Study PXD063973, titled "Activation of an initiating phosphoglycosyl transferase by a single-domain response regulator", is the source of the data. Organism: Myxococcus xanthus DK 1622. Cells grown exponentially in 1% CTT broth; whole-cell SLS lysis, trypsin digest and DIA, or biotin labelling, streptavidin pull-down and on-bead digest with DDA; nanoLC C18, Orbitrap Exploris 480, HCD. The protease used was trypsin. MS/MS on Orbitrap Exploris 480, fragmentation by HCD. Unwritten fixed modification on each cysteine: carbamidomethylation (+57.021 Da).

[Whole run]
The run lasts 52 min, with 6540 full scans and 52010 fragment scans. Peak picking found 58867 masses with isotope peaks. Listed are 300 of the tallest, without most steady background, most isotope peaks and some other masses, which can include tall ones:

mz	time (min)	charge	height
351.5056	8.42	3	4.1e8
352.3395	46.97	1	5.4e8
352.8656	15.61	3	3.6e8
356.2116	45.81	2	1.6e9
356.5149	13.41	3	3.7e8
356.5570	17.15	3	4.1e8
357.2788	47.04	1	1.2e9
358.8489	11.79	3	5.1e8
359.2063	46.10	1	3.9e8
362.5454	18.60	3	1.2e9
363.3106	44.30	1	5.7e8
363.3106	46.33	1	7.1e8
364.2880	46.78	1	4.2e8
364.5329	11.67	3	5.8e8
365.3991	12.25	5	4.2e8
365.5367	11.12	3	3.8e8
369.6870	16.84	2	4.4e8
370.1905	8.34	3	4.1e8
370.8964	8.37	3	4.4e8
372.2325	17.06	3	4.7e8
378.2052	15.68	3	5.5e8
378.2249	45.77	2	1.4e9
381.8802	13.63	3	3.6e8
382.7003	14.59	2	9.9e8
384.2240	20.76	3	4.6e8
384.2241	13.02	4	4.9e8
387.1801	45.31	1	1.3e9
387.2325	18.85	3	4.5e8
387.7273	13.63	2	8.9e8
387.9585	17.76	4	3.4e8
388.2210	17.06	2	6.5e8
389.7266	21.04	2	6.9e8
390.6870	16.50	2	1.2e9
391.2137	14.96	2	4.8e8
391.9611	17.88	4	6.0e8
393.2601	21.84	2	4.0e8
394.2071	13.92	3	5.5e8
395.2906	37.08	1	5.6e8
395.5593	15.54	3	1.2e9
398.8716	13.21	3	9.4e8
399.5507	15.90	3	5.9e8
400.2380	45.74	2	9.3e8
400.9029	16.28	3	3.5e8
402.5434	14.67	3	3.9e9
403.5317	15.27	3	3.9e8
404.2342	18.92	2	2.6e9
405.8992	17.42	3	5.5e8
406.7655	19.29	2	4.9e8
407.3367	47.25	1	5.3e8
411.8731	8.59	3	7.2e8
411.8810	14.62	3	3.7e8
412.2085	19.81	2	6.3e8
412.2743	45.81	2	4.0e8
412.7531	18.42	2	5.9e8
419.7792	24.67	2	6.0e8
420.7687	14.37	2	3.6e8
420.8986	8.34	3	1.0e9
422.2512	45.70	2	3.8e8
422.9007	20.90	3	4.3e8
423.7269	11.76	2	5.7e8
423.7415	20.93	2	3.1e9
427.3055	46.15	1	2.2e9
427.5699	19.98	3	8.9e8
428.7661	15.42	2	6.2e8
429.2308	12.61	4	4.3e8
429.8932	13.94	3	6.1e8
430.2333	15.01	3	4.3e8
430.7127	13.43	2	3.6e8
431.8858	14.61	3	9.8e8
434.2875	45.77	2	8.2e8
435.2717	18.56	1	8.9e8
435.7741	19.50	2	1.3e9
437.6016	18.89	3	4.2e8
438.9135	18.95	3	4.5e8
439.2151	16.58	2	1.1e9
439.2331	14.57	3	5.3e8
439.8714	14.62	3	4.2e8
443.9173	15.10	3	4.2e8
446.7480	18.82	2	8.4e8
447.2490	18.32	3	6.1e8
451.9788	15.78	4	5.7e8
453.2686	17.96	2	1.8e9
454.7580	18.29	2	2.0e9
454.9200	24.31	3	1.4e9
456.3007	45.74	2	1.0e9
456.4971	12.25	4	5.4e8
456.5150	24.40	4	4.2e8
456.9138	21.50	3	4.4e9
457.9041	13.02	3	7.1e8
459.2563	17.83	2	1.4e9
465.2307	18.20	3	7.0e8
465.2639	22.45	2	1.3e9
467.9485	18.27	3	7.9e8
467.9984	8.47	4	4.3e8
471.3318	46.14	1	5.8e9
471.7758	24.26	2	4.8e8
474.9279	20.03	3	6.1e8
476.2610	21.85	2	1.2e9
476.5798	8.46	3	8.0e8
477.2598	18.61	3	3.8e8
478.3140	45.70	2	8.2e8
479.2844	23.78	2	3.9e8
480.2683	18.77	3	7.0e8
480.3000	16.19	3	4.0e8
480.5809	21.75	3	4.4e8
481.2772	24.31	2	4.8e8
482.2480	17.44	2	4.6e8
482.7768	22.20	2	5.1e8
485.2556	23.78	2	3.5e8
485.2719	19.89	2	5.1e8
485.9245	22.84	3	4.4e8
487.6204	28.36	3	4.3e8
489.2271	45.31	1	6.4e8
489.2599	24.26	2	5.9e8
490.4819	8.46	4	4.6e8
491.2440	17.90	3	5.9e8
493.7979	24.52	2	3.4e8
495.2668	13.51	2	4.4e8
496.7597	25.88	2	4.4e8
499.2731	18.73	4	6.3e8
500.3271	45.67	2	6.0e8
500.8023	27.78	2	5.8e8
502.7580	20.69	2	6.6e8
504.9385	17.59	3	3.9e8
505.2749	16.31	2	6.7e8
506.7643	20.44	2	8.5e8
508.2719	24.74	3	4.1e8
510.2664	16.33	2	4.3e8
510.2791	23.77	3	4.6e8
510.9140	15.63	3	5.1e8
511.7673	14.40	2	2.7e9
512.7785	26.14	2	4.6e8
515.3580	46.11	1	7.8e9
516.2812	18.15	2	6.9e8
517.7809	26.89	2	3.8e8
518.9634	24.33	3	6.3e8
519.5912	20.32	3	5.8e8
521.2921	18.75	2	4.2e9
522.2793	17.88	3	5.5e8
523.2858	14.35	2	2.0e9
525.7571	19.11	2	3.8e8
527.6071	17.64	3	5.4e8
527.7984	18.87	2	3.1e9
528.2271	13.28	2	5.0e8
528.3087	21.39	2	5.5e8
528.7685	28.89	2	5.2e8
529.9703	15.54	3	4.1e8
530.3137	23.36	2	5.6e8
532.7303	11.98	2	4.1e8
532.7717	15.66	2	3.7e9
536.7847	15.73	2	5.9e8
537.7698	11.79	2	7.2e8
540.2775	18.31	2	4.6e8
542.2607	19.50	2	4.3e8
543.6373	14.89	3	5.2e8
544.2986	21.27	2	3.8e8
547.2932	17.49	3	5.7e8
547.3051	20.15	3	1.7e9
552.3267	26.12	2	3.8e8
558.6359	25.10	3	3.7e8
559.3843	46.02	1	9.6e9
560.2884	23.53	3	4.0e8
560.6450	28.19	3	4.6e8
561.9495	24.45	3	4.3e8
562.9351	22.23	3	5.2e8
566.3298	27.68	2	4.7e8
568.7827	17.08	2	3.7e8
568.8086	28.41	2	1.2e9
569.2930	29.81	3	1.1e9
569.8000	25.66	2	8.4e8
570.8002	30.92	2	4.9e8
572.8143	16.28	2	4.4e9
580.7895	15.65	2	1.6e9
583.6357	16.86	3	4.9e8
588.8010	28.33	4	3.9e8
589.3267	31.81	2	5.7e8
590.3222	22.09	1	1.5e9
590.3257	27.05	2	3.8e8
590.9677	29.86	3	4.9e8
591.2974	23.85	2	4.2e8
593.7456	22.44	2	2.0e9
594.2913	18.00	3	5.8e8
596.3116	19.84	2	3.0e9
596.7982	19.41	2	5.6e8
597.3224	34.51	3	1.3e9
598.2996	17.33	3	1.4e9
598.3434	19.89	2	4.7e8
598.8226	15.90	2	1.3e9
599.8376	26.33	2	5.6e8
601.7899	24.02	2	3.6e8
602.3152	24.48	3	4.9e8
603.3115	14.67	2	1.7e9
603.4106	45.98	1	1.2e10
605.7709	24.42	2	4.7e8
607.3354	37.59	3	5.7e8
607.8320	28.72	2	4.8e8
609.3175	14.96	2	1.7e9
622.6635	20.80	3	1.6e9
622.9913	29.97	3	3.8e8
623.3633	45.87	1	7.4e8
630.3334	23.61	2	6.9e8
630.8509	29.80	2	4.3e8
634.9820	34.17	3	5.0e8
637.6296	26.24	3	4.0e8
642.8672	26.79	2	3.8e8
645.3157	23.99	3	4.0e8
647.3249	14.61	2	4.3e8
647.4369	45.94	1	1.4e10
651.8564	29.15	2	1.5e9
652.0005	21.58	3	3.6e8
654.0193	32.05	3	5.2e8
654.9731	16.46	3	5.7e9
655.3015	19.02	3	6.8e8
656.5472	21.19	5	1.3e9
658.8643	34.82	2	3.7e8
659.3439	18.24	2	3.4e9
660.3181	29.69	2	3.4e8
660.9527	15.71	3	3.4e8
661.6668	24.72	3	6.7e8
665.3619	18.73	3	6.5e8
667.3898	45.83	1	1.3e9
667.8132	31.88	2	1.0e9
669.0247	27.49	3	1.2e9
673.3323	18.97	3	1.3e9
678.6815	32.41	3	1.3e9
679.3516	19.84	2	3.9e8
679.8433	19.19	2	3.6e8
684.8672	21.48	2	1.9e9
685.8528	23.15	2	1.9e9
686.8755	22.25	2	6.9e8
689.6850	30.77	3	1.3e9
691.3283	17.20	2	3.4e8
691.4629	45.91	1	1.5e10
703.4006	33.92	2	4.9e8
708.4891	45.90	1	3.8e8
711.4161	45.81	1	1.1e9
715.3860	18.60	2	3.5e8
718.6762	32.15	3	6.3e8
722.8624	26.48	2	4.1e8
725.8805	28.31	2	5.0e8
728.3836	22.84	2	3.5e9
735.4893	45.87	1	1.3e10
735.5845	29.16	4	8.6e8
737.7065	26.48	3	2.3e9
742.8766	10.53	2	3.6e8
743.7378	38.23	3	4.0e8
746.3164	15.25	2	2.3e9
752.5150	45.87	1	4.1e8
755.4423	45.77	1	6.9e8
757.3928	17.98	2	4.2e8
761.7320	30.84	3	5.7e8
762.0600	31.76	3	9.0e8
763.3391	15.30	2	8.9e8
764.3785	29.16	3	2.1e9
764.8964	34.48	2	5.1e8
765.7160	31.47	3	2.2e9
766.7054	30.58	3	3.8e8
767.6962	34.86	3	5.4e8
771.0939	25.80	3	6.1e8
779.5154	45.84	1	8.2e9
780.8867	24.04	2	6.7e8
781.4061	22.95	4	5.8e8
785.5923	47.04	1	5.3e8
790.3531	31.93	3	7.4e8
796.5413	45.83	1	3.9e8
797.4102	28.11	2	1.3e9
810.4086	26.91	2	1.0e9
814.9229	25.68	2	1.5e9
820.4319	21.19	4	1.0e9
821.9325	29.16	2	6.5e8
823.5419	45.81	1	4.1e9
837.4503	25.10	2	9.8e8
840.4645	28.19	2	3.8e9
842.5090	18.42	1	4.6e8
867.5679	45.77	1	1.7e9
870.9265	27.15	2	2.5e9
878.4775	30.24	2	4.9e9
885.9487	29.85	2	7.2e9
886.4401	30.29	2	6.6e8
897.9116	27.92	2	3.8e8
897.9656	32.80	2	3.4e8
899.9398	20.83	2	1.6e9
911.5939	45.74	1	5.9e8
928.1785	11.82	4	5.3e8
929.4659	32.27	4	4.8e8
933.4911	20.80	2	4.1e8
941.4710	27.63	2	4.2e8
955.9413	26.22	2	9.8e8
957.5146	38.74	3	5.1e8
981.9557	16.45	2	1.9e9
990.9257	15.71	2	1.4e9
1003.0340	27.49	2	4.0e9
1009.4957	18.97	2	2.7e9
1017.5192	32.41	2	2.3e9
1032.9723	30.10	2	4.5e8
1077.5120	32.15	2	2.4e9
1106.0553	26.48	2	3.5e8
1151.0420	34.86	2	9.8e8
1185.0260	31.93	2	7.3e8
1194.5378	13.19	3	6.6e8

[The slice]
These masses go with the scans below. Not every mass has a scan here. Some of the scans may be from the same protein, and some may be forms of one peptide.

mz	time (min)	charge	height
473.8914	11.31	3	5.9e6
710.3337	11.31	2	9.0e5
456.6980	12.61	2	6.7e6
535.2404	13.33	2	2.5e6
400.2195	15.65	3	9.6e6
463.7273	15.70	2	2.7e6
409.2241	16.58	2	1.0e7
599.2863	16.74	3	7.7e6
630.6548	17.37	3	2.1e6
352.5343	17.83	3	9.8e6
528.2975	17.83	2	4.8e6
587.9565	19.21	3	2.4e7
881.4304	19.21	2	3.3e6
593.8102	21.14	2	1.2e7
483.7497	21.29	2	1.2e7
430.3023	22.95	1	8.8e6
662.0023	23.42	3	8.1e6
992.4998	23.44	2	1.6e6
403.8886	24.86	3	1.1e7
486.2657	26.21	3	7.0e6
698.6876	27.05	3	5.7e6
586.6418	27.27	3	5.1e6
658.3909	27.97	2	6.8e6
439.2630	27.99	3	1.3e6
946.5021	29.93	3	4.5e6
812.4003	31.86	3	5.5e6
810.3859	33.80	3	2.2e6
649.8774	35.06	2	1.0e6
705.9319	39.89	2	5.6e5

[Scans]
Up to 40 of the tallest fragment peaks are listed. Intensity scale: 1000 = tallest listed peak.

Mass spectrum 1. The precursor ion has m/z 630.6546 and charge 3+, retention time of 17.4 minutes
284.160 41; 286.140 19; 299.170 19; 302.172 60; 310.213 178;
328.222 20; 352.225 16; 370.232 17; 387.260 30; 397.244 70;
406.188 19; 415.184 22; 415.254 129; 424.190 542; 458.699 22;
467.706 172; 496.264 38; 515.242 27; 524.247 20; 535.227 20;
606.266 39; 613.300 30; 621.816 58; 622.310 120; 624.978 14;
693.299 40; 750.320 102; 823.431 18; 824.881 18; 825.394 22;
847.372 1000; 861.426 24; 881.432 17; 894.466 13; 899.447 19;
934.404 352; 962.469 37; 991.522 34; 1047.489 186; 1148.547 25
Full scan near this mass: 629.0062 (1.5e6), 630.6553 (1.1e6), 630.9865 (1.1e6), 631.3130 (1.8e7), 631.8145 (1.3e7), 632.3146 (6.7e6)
Peptide call: KINDAYGHPAGDYVLTR - 90%
From: diguanylate cyclase (MXAN_5199, Q1D1X1)
Annotation: 496.264 (y9++), 624.978 (prec-NH3+++), 823.431 (y7), 881.432 (y16++), 894.466 (y8), 991.522 (y9)

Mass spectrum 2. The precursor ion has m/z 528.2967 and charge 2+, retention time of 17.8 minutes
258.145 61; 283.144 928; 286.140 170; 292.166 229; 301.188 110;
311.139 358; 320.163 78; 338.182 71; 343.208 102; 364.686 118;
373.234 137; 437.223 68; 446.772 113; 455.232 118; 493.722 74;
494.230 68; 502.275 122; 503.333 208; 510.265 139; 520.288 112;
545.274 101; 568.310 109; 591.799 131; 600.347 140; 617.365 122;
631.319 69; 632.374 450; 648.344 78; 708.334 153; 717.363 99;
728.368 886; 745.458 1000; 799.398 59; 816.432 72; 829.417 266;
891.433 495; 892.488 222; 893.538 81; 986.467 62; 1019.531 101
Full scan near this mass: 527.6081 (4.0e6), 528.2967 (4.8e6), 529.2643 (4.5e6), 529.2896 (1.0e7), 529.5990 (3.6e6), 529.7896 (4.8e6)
Peptide call: YFLETVRK - 98%
From: diguanylate cyclase (MXAN_5199, Q1D1X1)
Annotation: 283.144 (a2), 311.139 (b2), 373.234 (y6++), 446.772 (y7++), 503.333 (y4), 632.374 (y5), 745.458 (y6)
Probably mixed in: GDIIYKYPENNVR (3+, m/z 527.61): 286.140 (b3), 502.275 (y4), 631.319 (y5), 728.368 (y6), 891.433 (y7), 1019.531 (y8)

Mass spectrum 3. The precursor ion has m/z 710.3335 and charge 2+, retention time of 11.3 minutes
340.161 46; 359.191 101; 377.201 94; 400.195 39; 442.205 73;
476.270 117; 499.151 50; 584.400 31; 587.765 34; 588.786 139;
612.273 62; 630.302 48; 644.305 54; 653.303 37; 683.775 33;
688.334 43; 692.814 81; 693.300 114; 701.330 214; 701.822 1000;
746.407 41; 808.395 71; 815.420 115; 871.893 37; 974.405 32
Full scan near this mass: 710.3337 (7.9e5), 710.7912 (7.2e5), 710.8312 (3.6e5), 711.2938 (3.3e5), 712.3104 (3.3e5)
Peptide call: QDRPDRDQYLN - 99%
From: Rhomboid family intramembrane serine protease (MXAN_5880, Q1D006)
Annotation: 400.195 (b3), 442.205 (b7++), 587.765 (b9++), 588.786 (y9++), 612.273 (b5), 644.305 (b10++), 701.330 (prec-H2O++), 701.822 (prec-NH3++), 808.395 (y6)

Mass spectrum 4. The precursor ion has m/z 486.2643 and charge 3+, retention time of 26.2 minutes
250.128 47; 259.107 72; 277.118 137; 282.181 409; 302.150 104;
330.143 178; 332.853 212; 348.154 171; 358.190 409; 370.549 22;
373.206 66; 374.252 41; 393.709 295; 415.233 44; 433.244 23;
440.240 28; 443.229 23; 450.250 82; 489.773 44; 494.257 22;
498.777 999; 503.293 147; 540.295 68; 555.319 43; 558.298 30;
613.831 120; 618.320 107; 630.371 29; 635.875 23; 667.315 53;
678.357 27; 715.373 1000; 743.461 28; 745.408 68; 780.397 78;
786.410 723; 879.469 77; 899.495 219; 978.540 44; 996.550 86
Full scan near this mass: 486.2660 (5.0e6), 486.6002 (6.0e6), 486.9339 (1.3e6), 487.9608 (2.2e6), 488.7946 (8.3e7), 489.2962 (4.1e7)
Peptide call: EFALPLAPDEAKR - 99%
From: Glutamate synthase, small subunit (MXAN_3918, Q1D5H5)
Annotation: 259.107 (b2-H2O), 277.118 (b2), 282.181 (internal ALP), 330.143 (b3-H2O), 348.154 (b3), 358.190 (y6++), 370.549 (y10+++), 374.252 (y3), 393.709 (y7++), 443.229 (b4-H2O), 450.250 (y8++), 489.773 (y9-H2O++), 494.257 (internal PLAPD), 498.777 (y9++), 503.293 (y4), 555.319 (y10++), 618.320 (y5), 715.373 (y6), 786.410 (y7), 899.495 (y8), 978.540 (y9-H2O), 996.550 (y9)

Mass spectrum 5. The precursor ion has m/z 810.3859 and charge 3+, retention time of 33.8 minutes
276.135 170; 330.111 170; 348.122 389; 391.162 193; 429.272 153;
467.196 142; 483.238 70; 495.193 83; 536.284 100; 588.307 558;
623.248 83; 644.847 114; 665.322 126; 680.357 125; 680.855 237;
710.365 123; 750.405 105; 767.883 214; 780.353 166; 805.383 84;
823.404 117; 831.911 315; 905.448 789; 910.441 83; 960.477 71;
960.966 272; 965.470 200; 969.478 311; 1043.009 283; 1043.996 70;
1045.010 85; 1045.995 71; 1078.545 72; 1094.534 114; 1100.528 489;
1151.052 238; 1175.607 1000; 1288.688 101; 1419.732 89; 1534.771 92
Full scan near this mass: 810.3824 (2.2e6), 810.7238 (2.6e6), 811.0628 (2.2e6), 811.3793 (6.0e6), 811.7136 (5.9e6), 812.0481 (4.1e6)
Peptide call: unknown

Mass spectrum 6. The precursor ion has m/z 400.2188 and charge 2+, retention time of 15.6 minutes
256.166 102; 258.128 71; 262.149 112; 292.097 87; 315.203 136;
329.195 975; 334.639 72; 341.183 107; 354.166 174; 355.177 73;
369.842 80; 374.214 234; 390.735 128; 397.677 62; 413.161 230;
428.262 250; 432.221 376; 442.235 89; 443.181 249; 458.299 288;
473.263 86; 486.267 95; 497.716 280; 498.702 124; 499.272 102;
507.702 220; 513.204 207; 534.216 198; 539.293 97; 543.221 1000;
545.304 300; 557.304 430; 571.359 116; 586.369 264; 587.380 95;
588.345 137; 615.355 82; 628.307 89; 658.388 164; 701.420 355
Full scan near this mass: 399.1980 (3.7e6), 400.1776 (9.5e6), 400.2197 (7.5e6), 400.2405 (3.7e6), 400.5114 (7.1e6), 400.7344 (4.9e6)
Peptide call: ELEVPGR - 75% or other - 25%
From: Glutamate synthase, small subunit (MXAN_3918, Q1D5H5), if the peptide is right
Annotation: 329.195 (y3), 354.166 (b3-H2O), 428.262 (y4), 539.293 (y5-H2O), 557.304 (y5)

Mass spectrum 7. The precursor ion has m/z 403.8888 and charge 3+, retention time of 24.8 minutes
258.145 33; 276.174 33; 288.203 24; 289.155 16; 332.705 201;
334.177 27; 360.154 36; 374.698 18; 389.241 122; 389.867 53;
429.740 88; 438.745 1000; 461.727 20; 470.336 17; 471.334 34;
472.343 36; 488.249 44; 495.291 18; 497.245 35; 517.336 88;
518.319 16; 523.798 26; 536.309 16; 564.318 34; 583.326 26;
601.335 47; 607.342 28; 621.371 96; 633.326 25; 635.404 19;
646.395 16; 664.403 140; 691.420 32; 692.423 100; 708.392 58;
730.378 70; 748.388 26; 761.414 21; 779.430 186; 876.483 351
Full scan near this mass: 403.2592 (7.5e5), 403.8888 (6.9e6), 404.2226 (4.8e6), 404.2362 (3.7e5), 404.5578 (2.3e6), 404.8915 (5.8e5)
Peptide call: YGIPDFKLEK - 99%
From: Glutamate synthase, small subunit (MXAN_3918, Q1D5H5)
Annotation: 258.145 (y2-H2O), 332.705 (y5++), 334.177 (b3), 360.154 (internal PDF), 389.241 (y3), 429.740 (y7-H2O++), 438.745 (y7++), 488.249 (internal PDFK), 495.291 (y8++), 517.336 (y4), 523.798 (y9++), 601.335 (internal PDFKL), 646.395 (y5-H2O), 664.403 (y5), 730.378 (internal PDFKLE), 761.414 (y6-H2O), 779.430 (y6), 876.483 (y7)

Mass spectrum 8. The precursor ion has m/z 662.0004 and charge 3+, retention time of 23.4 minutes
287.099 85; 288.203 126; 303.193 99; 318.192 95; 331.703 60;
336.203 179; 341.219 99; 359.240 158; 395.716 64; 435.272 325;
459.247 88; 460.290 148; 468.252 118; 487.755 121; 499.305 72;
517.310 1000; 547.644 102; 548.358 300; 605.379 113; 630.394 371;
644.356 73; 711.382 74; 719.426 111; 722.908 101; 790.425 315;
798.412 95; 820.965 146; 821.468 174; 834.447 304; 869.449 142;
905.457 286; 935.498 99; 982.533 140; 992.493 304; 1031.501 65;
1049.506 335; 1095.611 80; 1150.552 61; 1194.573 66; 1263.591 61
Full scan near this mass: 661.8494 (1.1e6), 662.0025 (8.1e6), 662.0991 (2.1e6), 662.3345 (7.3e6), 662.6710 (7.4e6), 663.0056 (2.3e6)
Peptide call: HVVVLGGGDTGSDCLGTALR - 99%
From: Glutamate synthase, small subunit (MXAN_3918, Q1D5H5)
Annotation: 287.099 (internal GGGD), 288.203 (y2), 303.193 (b6++), 318.192 (b3-H2O), 331.703 (b7++), 336.203 (b3), 359.240 (y3), 395.716 (y7++), 435.272 (b4), 459.247 (b10-H2O++), 460.290 (y4), 468.252 (b10++), 487.755 (b11-H2O++), 499.305 (y5-H2O), 517.310 (y5), 548.358 (b5), 605.379 (b6), 630.394 (y6), 719.426 (b8), 790.425 (y7), 834.447 (b9), 905.457 (y8), 935.498 (b10), 992.493 (y9), 1031.501 (y10-H2O), 1049.506 (y10), 1150.552 (y11), 1194.573 (b13)

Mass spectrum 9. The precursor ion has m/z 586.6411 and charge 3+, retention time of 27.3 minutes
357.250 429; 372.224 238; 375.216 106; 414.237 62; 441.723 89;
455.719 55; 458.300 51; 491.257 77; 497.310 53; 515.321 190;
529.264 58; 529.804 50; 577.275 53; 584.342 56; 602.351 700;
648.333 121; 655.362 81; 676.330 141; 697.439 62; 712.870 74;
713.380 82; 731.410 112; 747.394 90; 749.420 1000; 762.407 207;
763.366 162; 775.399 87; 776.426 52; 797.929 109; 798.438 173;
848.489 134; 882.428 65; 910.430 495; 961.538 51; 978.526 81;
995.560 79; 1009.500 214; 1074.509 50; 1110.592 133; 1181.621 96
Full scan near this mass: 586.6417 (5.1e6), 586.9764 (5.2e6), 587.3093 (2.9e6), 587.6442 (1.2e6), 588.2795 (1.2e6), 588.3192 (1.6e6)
Peptide call: YAVDKADFVFSGTPIK - 99%
From: diguanylate cyclase (MXAN_5199, Q1D1X1)
Annotation: 357.250 (y3), 375.216 (y7++), 414.237 (internal AVDK), 455.719 (b8++), 458.300 (y4), 497.310 (y5-H2O), 515.321 (y5), 584.342 (y6-H2O), 602.351 (y6), 648.333 (b6), 655.362 (y12++), 712.870 (y13++), 731.410 (y7-H2O), 749.420 (y7), 762.407 (y14++), 763.366 (b7), 797.929 (y15++), 848.489 (y8), 910.430 (b8), 978.526 (y9-NH3), 995.560 (y9), 1009.500 (b9), 1110.592 (y10), 1181.621 (y11)

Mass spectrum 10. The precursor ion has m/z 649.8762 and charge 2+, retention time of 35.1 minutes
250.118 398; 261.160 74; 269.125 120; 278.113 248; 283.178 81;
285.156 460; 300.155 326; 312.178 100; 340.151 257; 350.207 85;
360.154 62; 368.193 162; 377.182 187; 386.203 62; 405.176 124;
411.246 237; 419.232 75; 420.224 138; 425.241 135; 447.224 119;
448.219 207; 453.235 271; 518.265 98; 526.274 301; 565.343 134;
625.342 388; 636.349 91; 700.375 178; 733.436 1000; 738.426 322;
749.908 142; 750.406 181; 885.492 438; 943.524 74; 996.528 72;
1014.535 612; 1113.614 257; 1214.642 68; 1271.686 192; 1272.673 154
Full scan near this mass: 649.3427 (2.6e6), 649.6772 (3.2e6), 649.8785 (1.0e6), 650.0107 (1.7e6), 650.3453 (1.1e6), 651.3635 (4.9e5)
Peptide call: (pyro)-QVELLPAPPPVR - 90%
From: Glutamate synthase, small subunit (MXAN_3918, Q1D5H5)
Annotation: 340.151 (b3), 425.241 (a4), 453.235 (b4), 565.343 (y5), 733.436 (y7)

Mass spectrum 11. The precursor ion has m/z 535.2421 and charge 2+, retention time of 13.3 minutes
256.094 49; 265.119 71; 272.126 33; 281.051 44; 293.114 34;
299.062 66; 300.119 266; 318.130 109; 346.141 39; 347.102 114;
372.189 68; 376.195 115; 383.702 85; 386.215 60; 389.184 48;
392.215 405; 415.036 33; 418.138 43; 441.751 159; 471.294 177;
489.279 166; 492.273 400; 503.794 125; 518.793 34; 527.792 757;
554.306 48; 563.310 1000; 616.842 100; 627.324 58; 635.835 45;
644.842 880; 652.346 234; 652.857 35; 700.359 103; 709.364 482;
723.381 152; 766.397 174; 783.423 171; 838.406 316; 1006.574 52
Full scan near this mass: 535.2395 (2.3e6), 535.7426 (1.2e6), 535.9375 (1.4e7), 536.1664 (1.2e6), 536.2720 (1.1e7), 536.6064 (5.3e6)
Peptide call: ACDAYLSGGR - 99%
From: Glutamate synthase, small subunit (MXAN_3918, Q1D5H5)
Annotation: 347.102 (b3), 376.195 (y4), 418.138 (b4), 489.279 (y5), 652.346 (y6), 723.381 (y7), 838.406 (y8)

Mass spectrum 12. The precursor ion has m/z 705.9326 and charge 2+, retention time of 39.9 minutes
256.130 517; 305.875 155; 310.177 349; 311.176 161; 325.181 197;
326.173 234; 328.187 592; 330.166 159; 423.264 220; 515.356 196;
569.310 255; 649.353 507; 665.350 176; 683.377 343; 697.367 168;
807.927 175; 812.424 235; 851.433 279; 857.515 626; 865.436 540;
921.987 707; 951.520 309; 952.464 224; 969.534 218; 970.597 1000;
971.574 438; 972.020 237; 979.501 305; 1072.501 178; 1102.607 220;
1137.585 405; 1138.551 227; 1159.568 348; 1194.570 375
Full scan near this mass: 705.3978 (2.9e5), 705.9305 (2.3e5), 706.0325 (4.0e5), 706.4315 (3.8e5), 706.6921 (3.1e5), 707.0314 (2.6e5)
Peptide call: VDLLINLDGLVVK - 90%
From: Uncharacterized protein (MXAN_0159, Q1DFY1)
Annotation: 310.177 (b3-H2O), 328.187 (b3), 423.264 (b4-H2O), 515.356 (y5), 857.515 (y8), 970.597 (y9)

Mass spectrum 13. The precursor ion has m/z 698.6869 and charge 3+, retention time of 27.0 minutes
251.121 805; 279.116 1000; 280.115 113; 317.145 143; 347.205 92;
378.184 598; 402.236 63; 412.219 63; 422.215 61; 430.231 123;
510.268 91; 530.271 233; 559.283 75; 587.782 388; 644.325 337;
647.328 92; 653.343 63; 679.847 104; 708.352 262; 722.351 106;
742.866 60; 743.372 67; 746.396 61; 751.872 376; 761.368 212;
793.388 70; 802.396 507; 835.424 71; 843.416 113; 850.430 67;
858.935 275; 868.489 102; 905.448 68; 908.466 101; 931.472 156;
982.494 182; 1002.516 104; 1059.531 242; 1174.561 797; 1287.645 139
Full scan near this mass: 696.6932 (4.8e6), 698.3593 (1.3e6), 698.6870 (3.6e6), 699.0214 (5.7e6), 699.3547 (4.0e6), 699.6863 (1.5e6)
Peptide call: MFVLTSGAIN(deam)GAAVNHYATR - 99%
From: Uncharacterized protein (MXAN_0159, Q1DFY1)
Annotation: 251.121 (a2), 279.116 (b2), 317.145 (internal TSGA), 347.205 (y3), 378.184 (b3), 422.215 (y7-NH3++), 510.268 (y4), 530.271 (y10++), 587.782 (y11++), 644.325 (y12++), 647.328 (y5), 679.847 (y13++), 708.352 (y14++), 742.866 (y15-H2O++), 743.372 (y15-H2O++ isotope), 751.872 (y15++), 761.368 (y6), 793.388 (y16-H2O++), 802.396 (y16++), 843.416 (y7-NH3), 850.430 (y17-NH3++), 858.935 (y17++), 908.466 (y18++), 931.472 (y8), 1002.516 (y9), 1059.531 (y10), 1174.561 (y11), 1287.645 (y12)

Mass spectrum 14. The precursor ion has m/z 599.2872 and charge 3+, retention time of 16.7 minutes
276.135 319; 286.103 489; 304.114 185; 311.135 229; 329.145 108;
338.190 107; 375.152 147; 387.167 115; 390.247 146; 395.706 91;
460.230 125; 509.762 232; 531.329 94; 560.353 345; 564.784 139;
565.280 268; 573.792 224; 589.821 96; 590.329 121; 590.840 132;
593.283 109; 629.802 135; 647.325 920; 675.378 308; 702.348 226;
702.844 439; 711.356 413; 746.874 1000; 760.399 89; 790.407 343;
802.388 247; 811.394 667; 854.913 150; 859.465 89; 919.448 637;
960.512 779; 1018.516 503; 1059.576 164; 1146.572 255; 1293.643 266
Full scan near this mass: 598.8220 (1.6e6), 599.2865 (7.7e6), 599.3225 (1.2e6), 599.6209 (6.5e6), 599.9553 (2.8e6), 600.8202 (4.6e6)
Peptide call: SSEAQFQVEDDGISRK - 99%
From: diguanylate cyclase (MXAN_5199, Q1D1X1)
Annotation: 276.135 (internal QF), 286.103 (b3-H2O), 304.114 (b3), 311.135 (internal EAQ-H2O), 329.145 (internal EAQ), 338.190 (y6++), 375.152 (b4), 390.247 (y3), 395.706 (y7++), 460.230 (y8++), 509.762 (y9++), 560.353 (y5), 564.784 (y10-H2O++), 565.280 (y10-NH3++), 573.792 (y10++), 593.283 (prec-H2O+++), 647.325 (y11++), 675.378 (y6), 702.348 (y12-H2O++), 702.844 (y12-NH3++), 711.356 (y12++), 746.874 (y13++), 790.407 (y7), 802.388 (y14-H2O++), 811.394 (y14++), 854.913 (y15++), 919.448 (y8), 1018.516 (y9), 1146.572 (y10), 1293.643 (y11)
Probably mixed in: HVTVNDLSVGR (2+, m/z 598.82): 531.329 (y5), 760.399 (y7), 859.465 (y8), 960.512 (y9), 1059.576 (y10)

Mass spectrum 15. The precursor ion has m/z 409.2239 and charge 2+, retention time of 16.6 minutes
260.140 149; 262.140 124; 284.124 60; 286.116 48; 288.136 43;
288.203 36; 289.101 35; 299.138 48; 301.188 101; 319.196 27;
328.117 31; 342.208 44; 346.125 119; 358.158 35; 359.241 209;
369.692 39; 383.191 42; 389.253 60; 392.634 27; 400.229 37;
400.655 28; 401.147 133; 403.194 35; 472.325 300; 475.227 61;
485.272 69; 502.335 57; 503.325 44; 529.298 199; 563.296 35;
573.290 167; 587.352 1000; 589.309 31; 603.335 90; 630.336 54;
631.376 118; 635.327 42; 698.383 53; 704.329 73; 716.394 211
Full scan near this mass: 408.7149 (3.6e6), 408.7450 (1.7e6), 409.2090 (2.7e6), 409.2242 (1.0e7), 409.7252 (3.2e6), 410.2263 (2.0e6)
Peptide call: TEDLLAR - 95%
From: diguanylate cyclase (MXAN_5199, Q1D1X1)
Annotation: 328.117 (b3-H2O), 346.125 (b3), 358.158 (internal EDL), 359.241 (y3), 472.325 (y4), 587.352 (y5), 698.383 (y6-H2O), 716.394 (y6)

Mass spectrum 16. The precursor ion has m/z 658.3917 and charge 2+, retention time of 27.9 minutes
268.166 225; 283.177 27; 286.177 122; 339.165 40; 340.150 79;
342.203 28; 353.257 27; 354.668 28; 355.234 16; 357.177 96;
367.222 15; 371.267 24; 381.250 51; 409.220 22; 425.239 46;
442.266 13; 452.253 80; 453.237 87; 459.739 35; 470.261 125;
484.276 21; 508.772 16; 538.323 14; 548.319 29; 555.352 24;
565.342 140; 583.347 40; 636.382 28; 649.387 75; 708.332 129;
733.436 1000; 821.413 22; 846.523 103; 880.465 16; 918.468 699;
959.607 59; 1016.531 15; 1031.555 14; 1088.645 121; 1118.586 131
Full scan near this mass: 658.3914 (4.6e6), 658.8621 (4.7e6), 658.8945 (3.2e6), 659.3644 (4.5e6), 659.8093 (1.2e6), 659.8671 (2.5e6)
Relative to scan 10, this peptide measures about 17.03 Da heavier. Shared peaks include that scan's y5 and y7. Moved by the same mass: that scan's b3 to 357.177, b4 to 470.261.
Peptide call: QVELLPAPPPVR - 99%
From: Glutamate synthase, small subunit (MXAN_3918, Q1D5H5)
Annotation: 339.165 (b3-H2O), 340.150 (b3-NH3), 342.203 (internal VEL), 357.177 (b3), 367.222 (y7++), 442.266 (a4), 452.253 (b4-H2O), 453.237 (b4-NH3), 470.261 (b4), 548.319 (y5-NH3), 555.352 (a5), 565.342 (y5), 583.347 (b5), 636.382 (y6), 649.387 (prec-H2O++), 733.436 (y7), 846.523 (y8), 959.607 (y9), 1088.645 (y10)
Probably mixed in: VVSIPLPSDAYR (2+, m/z 658.86): 286.177 (b3), 409.220 (y3), 708.332 (y6), 821.413 (y7), 918.468 (y8), 1031.555 (y9), 1118.586 (y10)

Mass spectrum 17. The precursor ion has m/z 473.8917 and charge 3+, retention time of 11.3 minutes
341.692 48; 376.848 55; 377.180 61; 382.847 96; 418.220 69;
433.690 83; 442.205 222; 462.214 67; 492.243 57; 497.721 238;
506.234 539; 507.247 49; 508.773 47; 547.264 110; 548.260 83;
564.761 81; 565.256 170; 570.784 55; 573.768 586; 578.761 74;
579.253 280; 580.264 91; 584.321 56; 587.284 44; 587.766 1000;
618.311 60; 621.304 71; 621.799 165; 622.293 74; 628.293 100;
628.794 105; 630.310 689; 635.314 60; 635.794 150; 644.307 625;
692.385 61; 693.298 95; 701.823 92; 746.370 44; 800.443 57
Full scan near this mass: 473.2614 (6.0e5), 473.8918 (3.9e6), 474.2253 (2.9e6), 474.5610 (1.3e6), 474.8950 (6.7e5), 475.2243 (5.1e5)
The same neutral mass as scan 3, in a different charge state and at about the same time. Shared peaks include scan 3's b7++, b9++ and b10++.
Peptide call: QDRPDRDQYLN - 99%
From: Rhomboid family intramembrane serine protease (MXAN_5880, Q1D006)
Annotation: 433.690 (b7-NH3++), 442.205 (b7++), 462.214 (y7++), 497.721 (b8-NH3++), 506.234 (b8++), 578.761 (b9-H2O++), 579.253 (b9-NH3++), 587.766 (b9++), 635.794 (b10-NH3++), 644.307 (b10++)

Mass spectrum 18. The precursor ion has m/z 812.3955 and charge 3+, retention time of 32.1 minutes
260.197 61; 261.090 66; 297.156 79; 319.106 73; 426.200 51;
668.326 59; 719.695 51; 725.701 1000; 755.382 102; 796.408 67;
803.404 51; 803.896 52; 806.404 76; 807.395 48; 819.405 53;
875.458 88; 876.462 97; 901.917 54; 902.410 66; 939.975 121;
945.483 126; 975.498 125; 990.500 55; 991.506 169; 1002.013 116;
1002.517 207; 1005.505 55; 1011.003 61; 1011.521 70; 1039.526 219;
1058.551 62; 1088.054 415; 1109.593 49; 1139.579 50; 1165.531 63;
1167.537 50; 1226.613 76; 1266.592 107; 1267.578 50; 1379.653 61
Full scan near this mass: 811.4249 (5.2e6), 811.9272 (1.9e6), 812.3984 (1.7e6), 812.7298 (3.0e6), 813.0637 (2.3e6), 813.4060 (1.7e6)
Peptide call: EMPGAAELEKLTCEDSTEALIK - 99%
From: Uncharacterized protein (MXAN_3776, Q1D5W5)
Annotation: 260.197 (y2), 261.090 (b2), 297.156 (internal PGAA), 426.200 (internal PGAAE), 725.701 (y20+++), 806.404 (prec-H2O+++), 875.458 (y15++), 876.462 (y8), 939.975 (y16++), 975.498 (y17++), 1002.013 (y18-H2O++), 1002.517 (y18-H2O++ isotope), 1005.505 (y9), 1011.003 (y18++), 1039.526 (y19++), 1088.054 (y20++), 1165.531 (y10), 1266.592 (y11), 1379.653 (y12)

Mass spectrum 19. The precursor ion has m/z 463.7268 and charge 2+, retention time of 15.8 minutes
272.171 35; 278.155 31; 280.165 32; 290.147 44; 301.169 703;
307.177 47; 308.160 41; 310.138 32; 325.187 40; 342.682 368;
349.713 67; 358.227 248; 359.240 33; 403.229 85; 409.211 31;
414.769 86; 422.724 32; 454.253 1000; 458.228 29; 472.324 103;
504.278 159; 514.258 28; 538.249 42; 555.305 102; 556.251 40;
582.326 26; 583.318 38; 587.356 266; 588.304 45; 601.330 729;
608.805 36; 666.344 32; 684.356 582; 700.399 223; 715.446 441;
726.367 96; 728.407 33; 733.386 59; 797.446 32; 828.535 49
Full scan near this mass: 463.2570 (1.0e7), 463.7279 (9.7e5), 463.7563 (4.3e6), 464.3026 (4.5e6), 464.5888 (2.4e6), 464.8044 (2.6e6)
Peptide call: AEGNPWPR - 90%
From: Glutamate synthase, small subunit (MXAN_3918, Q1D5H5)
Annotation: 272.171 (y2), 278.155 (y4++), 555.305 (y4), 726.367 (y6)
Probably mixed in: QPVPTLDR (2+, m/z 463.26): 290.147 (y2), 325.187 (b3), 403.229 (y3), 504.278 (y4), 601.330 (y5), 700.399 (y6), 797.446 (y7)

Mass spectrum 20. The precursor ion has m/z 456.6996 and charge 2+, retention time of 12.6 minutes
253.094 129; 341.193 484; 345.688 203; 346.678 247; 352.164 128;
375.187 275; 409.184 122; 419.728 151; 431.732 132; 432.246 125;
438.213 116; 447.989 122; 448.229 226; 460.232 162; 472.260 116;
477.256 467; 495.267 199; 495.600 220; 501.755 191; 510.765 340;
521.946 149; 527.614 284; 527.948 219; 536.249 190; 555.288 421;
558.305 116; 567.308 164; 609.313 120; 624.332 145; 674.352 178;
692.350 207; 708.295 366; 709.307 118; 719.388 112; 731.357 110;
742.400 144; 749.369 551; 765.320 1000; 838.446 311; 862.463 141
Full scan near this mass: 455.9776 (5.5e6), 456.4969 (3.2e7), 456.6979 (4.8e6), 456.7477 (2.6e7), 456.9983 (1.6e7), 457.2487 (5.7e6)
Peptide call: FGGDEMTR - 90%
From: Uncharacterized protein (MXAN_0159, Q1DFY1)
Annotation: 536.249 (y4), 708.295 (y6), 765.320 (y7)
Probably mixed in: NKPHVNIGTIGHVDHGK (4+, m/z 456.50): 341.193 (y3), 477.256 (b4), 555.288 (y5), 692.350 (y6), 749.369 (y7)

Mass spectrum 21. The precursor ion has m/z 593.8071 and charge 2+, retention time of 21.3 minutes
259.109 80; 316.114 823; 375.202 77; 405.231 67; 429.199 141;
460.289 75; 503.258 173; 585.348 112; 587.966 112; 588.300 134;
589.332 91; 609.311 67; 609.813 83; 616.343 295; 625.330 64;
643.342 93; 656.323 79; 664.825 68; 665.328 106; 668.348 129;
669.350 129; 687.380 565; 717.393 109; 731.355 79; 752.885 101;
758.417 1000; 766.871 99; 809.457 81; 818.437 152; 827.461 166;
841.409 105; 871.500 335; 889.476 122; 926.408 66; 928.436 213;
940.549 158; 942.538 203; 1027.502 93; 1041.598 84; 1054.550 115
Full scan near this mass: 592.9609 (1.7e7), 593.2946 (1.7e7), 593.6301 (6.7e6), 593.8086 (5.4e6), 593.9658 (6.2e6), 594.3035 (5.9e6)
Peptide call: DEALAALQAER - 99%
From: Uncharacterized protein (MXAN_0159, Q1DFY1)
Annotation: 316.114 (b3), 375.202 (y3), 429.199 (b4), 503.258 (y4), 616.343 (y5), 687.380 (y6), 758.417 (y7), 871.500 (y8), 942.538 (y9), 1054.550 (y10-NH3)

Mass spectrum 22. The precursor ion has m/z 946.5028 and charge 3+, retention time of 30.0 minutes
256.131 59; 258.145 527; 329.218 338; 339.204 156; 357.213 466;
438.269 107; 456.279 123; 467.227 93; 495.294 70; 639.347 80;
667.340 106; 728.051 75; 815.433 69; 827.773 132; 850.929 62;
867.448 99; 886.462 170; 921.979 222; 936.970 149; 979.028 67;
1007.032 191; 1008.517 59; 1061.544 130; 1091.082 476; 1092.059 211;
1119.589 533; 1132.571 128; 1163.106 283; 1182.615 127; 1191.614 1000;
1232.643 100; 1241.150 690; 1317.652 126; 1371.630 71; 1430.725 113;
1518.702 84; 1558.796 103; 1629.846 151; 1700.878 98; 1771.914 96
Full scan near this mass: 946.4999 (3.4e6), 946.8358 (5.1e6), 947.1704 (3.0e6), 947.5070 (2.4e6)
Peptide call: TVGVVGSGPAGLAAAAQLNAAGHTVTVYER - 99%
From: Glutamate synthase, small subunit (MXAN_3918, Q1D5H5)
Annotation: 258.145 (b3), 329.218 (a4), 339.204 (b4-H2O), 357.213 (b4), 438.269 (b5-H2O), 456.279 (b5), 467.227 (y3), 495.294 (b6-H2O), 639.347 (b8-H2O), 667.340 (y5), 815.433 (y15++), 850.929 (y16++), 867.448 (y7), 886.462 (y17++), 921.979 (y18++), 1007.032 (y20++), 1061.544 (y9), 1091.082 (y22++), 1119.589 (y23++), 1132.571 (y10), 1163.106 (y24++), 1182.615 (y25-H2O++), 1191.614 (y25++), 1232.643 (y26-NH3++), 1241.150 (y26++), 1317.652 (y12), 1430.725 (y13), 1558.796 (y14), 1629.846 (y15), 1700.878 (y16), 1771.914 (y17)

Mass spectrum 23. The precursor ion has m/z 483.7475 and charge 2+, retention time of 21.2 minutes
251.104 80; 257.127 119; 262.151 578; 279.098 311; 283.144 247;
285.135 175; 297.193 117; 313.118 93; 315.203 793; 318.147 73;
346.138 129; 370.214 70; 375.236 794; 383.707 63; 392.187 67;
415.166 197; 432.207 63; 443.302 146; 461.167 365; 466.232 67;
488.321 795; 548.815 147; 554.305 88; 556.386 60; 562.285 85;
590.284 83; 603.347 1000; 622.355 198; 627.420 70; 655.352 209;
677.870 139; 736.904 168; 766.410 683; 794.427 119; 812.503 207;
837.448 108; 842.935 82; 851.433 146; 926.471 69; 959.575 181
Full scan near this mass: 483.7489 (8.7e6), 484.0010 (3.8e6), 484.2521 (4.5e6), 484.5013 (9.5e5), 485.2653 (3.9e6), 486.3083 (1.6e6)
Peptide call: EAYDLLSR - 99%
From: Glutamate synthase, small subunit (MXAN_3918, Q1D5H5)
Annotation: 251.104 (internal YD-CO), 262.151 (y2), 279.098 (internal YD), 346.138 (b3-H2O), 375.236 (y3), 383.707 (y6++), 461.167 (b4-H2O), 488.321 (y4), 603.347 (y5), 766.410 (y6), 837.448 (y7)

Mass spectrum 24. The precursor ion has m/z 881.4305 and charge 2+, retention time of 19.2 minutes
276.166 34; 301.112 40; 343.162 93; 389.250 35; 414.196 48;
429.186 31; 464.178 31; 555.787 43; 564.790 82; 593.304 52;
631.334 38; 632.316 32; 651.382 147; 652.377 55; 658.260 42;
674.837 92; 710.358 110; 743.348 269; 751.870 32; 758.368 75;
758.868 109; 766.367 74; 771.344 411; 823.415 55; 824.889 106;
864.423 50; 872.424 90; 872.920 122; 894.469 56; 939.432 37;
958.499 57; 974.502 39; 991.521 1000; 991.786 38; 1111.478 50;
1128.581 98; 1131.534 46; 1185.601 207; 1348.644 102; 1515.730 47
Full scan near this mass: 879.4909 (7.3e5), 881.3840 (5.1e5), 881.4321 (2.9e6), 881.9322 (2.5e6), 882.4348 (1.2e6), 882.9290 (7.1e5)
Peptide call: INDAYGHPAGDYVLTR - 99%
From: diguanylate cyclase (MXAN_5199, Q1D1X1)
Annotation: 276.166 (y2), 301.112 (internal NDA), 343.162 (b3), 389.250 (y3), 414.196 (b4), 429.186 (internal AYGH), 464.178 (internal NDAY), 555.787 (y10-H2O++), 564.790 (y10++), 593.304 (y11++), 651.382 (y5), 674.837 (y12++), 710.358 (y13++), 743.348 (a7), 758.868 (y14-H2O++), 771.344 (b7), 824.889 (y15++), 872.424 (prec-H2O++), 872.920 (prec-NH3++), 894.469 (y8), 939.432 (b9), 974.502 (y9-NH3), 991.521 (y9), 1111.478 (b11), 1128.581 (y10), 1185.601 (y11)

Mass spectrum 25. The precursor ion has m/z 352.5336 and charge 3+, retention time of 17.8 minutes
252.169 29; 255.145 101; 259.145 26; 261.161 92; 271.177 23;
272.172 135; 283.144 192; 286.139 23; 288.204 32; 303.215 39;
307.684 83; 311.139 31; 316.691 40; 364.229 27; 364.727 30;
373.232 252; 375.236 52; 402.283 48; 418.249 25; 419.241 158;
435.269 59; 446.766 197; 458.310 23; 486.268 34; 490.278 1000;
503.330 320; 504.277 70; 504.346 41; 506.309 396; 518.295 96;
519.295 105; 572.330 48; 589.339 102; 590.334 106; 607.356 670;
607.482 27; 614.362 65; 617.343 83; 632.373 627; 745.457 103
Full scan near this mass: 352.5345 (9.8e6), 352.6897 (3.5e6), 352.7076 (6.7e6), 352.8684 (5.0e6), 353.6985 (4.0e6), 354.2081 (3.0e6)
Same neutral mass as scan 2, in a different charge state and at about the same time. Recurring here: that scan's b2, y4, y5, y6, y6++ and y7++.
Peptide call: YFLETVRK - 99%
From: diguanylate cyclase (MXAN_5199, Q1D1X1)
Annotation: 252.169 (y4++), 283.144 (a2), 303.215 (y2), 307.684 (y5-H2O++), 311.139 (b2), 316.691 (y5++), 364.229 (y6-H2O++), 373.232 (y6++), 402.283 (y3), 446.766 (y7++), 486.268 (internal ETVR), 503.330 (y4), 614.362 (y5-H2O), 632.373 (y5), 745.457 (y6)

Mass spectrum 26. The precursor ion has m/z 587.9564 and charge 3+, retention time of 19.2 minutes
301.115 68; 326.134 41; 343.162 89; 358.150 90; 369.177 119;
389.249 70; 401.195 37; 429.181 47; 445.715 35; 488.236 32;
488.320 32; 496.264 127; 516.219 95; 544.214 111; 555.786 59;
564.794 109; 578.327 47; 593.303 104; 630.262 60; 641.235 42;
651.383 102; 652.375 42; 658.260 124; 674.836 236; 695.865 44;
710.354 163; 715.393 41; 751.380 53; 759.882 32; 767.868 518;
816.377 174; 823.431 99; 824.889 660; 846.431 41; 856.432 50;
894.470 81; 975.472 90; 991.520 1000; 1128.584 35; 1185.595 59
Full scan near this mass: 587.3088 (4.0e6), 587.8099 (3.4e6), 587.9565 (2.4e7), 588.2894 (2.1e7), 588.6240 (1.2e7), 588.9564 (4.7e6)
The same neutral mass as scan 24, at another charge and at about the same time. Recurring here: that scan's y9, y10, y10++, y11, y11++, y12++, y13++ and y15++.
Peptide call: INDAYGHPAGDYVLTR - 99%
From: diguanylate cyclase (MXAN_5199, Q1D1X1)
Annotation: 301.115 (internal NDA), 326.134 (b3-NH3), 343.162 (b3), 358.150 (internal YGH), 389.249 (y3), 488.320 (y4), 496.264 (y9++), 555.786 (y10-H2O++), 564.794 (y10++), 593.303 (y11++), 651.383 (y5), 674.836 (y12++), 710.354 (y13++), 767.868 (y14++), 816.377 (y15-NH3++), 823.431 (y7), 824.889 (y15++), 894.470 (y8), 991.520 (y9), 1128.584 (y10), 1185.595 (y11)
Probably mixed in: VVEMHGNLFK (2+, m/z 587.31): 578.327 (y5), 715.393 (y6), 846.431 (y7), 975.472 (y8)

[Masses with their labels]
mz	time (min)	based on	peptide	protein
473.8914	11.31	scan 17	QDRPDRDQYLN	Rhomboid family intramembrane serine protease (Q1D006)
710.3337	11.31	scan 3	QDRPDRDQYLN	Rhomboid family intramembrane serine protease (Q1D006)
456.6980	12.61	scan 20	FGGDEMTR	Uncharacterized protein (Q1DFY1)
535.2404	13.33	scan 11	ACDAYLSGGR	Glutamate synthase, small subunit (Q1D5H5)
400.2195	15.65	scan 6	ELEVPGR (uncertain)	Glutamate synthase, small subunit (Q1D5H5), if the peptide is right
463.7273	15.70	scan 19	AEGNPWPR	Glutamate synthase, small subunit (Q1D5H5)
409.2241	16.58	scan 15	TEDLLAR	diguanylate cyclase (Q1D1X1)
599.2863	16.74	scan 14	SSEAQFQVEDDGISRK	diguanylate cyclase (Q1D1X1)
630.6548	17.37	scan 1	KINDAYGHPAGDYVLTR	diguanylate cyclase (Q1D1X1)
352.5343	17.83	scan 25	YFLETVRK	diguanylate cyclase (Q1D1X1)
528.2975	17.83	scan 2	YFLETVRK	diguanylate cyclase (Q1D1X1)
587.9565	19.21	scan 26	INDAYGHPAGDYVLTR	diguanylate cyclase (Q1D1X1)
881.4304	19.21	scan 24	INDAYGHPAGDYVLTR	diguanylate cyclase (Q1D1X1)
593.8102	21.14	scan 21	DEALAALQAER	Uncharacterized protein (Q1DFY1)
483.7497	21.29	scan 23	EAYDLLSR	Glutamate synthase, small subunit (Q1D5H5)
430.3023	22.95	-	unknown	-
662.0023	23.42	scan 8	HVVVLGGGDTGSDCLGTALR	Glutamate synthase, small subunit (Q1D5H5)
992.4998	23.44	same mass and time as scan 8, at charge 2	HVVVLGGGDTGSDCLGTALR	Glutamate synthase, small subunit (Q1D5H5)
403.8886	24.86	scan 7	YGIPDFKLEK	Glutamate synthase, small subunit (Q1D5H5)
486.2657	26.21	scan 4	EFALPLAPDEAKR	Glutamate synthase, small subunit (Q1D5H5)
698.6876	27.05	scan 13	MFVLTSGAIN(deam)GAAVNHYATR	Uncharacterized protein (Q1DFY1)
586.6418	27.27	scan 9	YAVDKADFVFSGTPIK	diguanylate cyclase (Q1D1X1)
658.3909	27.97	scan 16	QVELLPAPPPVR	Glutamate synthase, small subunit (Q1D5H5)
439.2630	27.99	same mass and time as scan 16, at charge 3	QVELLPAPPPVR	Glutamate synthase, small subunit (Q1D5H5)
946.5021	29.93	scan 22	TVGVVGSGPAGLAAAAQLNAAGHTVTVYER	Glutamate synthase, small subunit (Q1D5H5)
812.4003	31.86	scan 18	EMPGAAELEKLTCEDSTEALIK	Uncharacterized protein (Q1D5W5)
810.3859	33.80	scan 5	unknown	-
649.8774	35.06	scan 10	(pyro)-QVELLPAPPPVR	Glutamate synthase, small subunit (Q1D5H5)
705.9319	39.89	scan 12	VDLLINLDGLVVK	Uncharacterized protein (Q1DFY1)

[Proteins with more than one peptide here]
- Scans 1, 2, 9, 14, 15, 24, 25 and 26: 6 peptides of diguanylate cyclase (MXAN_5199, Q1D1X1). These scans cover residues 56-71, 153-160, 184-200, 211-217 and 244-259 of its 307 residues.
- Scans 4, 7, 8, 10, 11, 16, 19, 22 and 23: 8 peptides of Glutamate synthase, small subunit (MXAN_3918, Q1D5H5). These scans cover residues 29-41, 78-85, 145-174, 184-193, 284-303, 311-330 and 465-474 of its 486 residues. Scan 6 may belong here too.
- Scans 12, 13, 20 and 21: 4 peptides of Uncharacterized protein (MXAN_0159, Q1DFY1). These scans cover residues 49-61 and 86-124 of its 144 residues.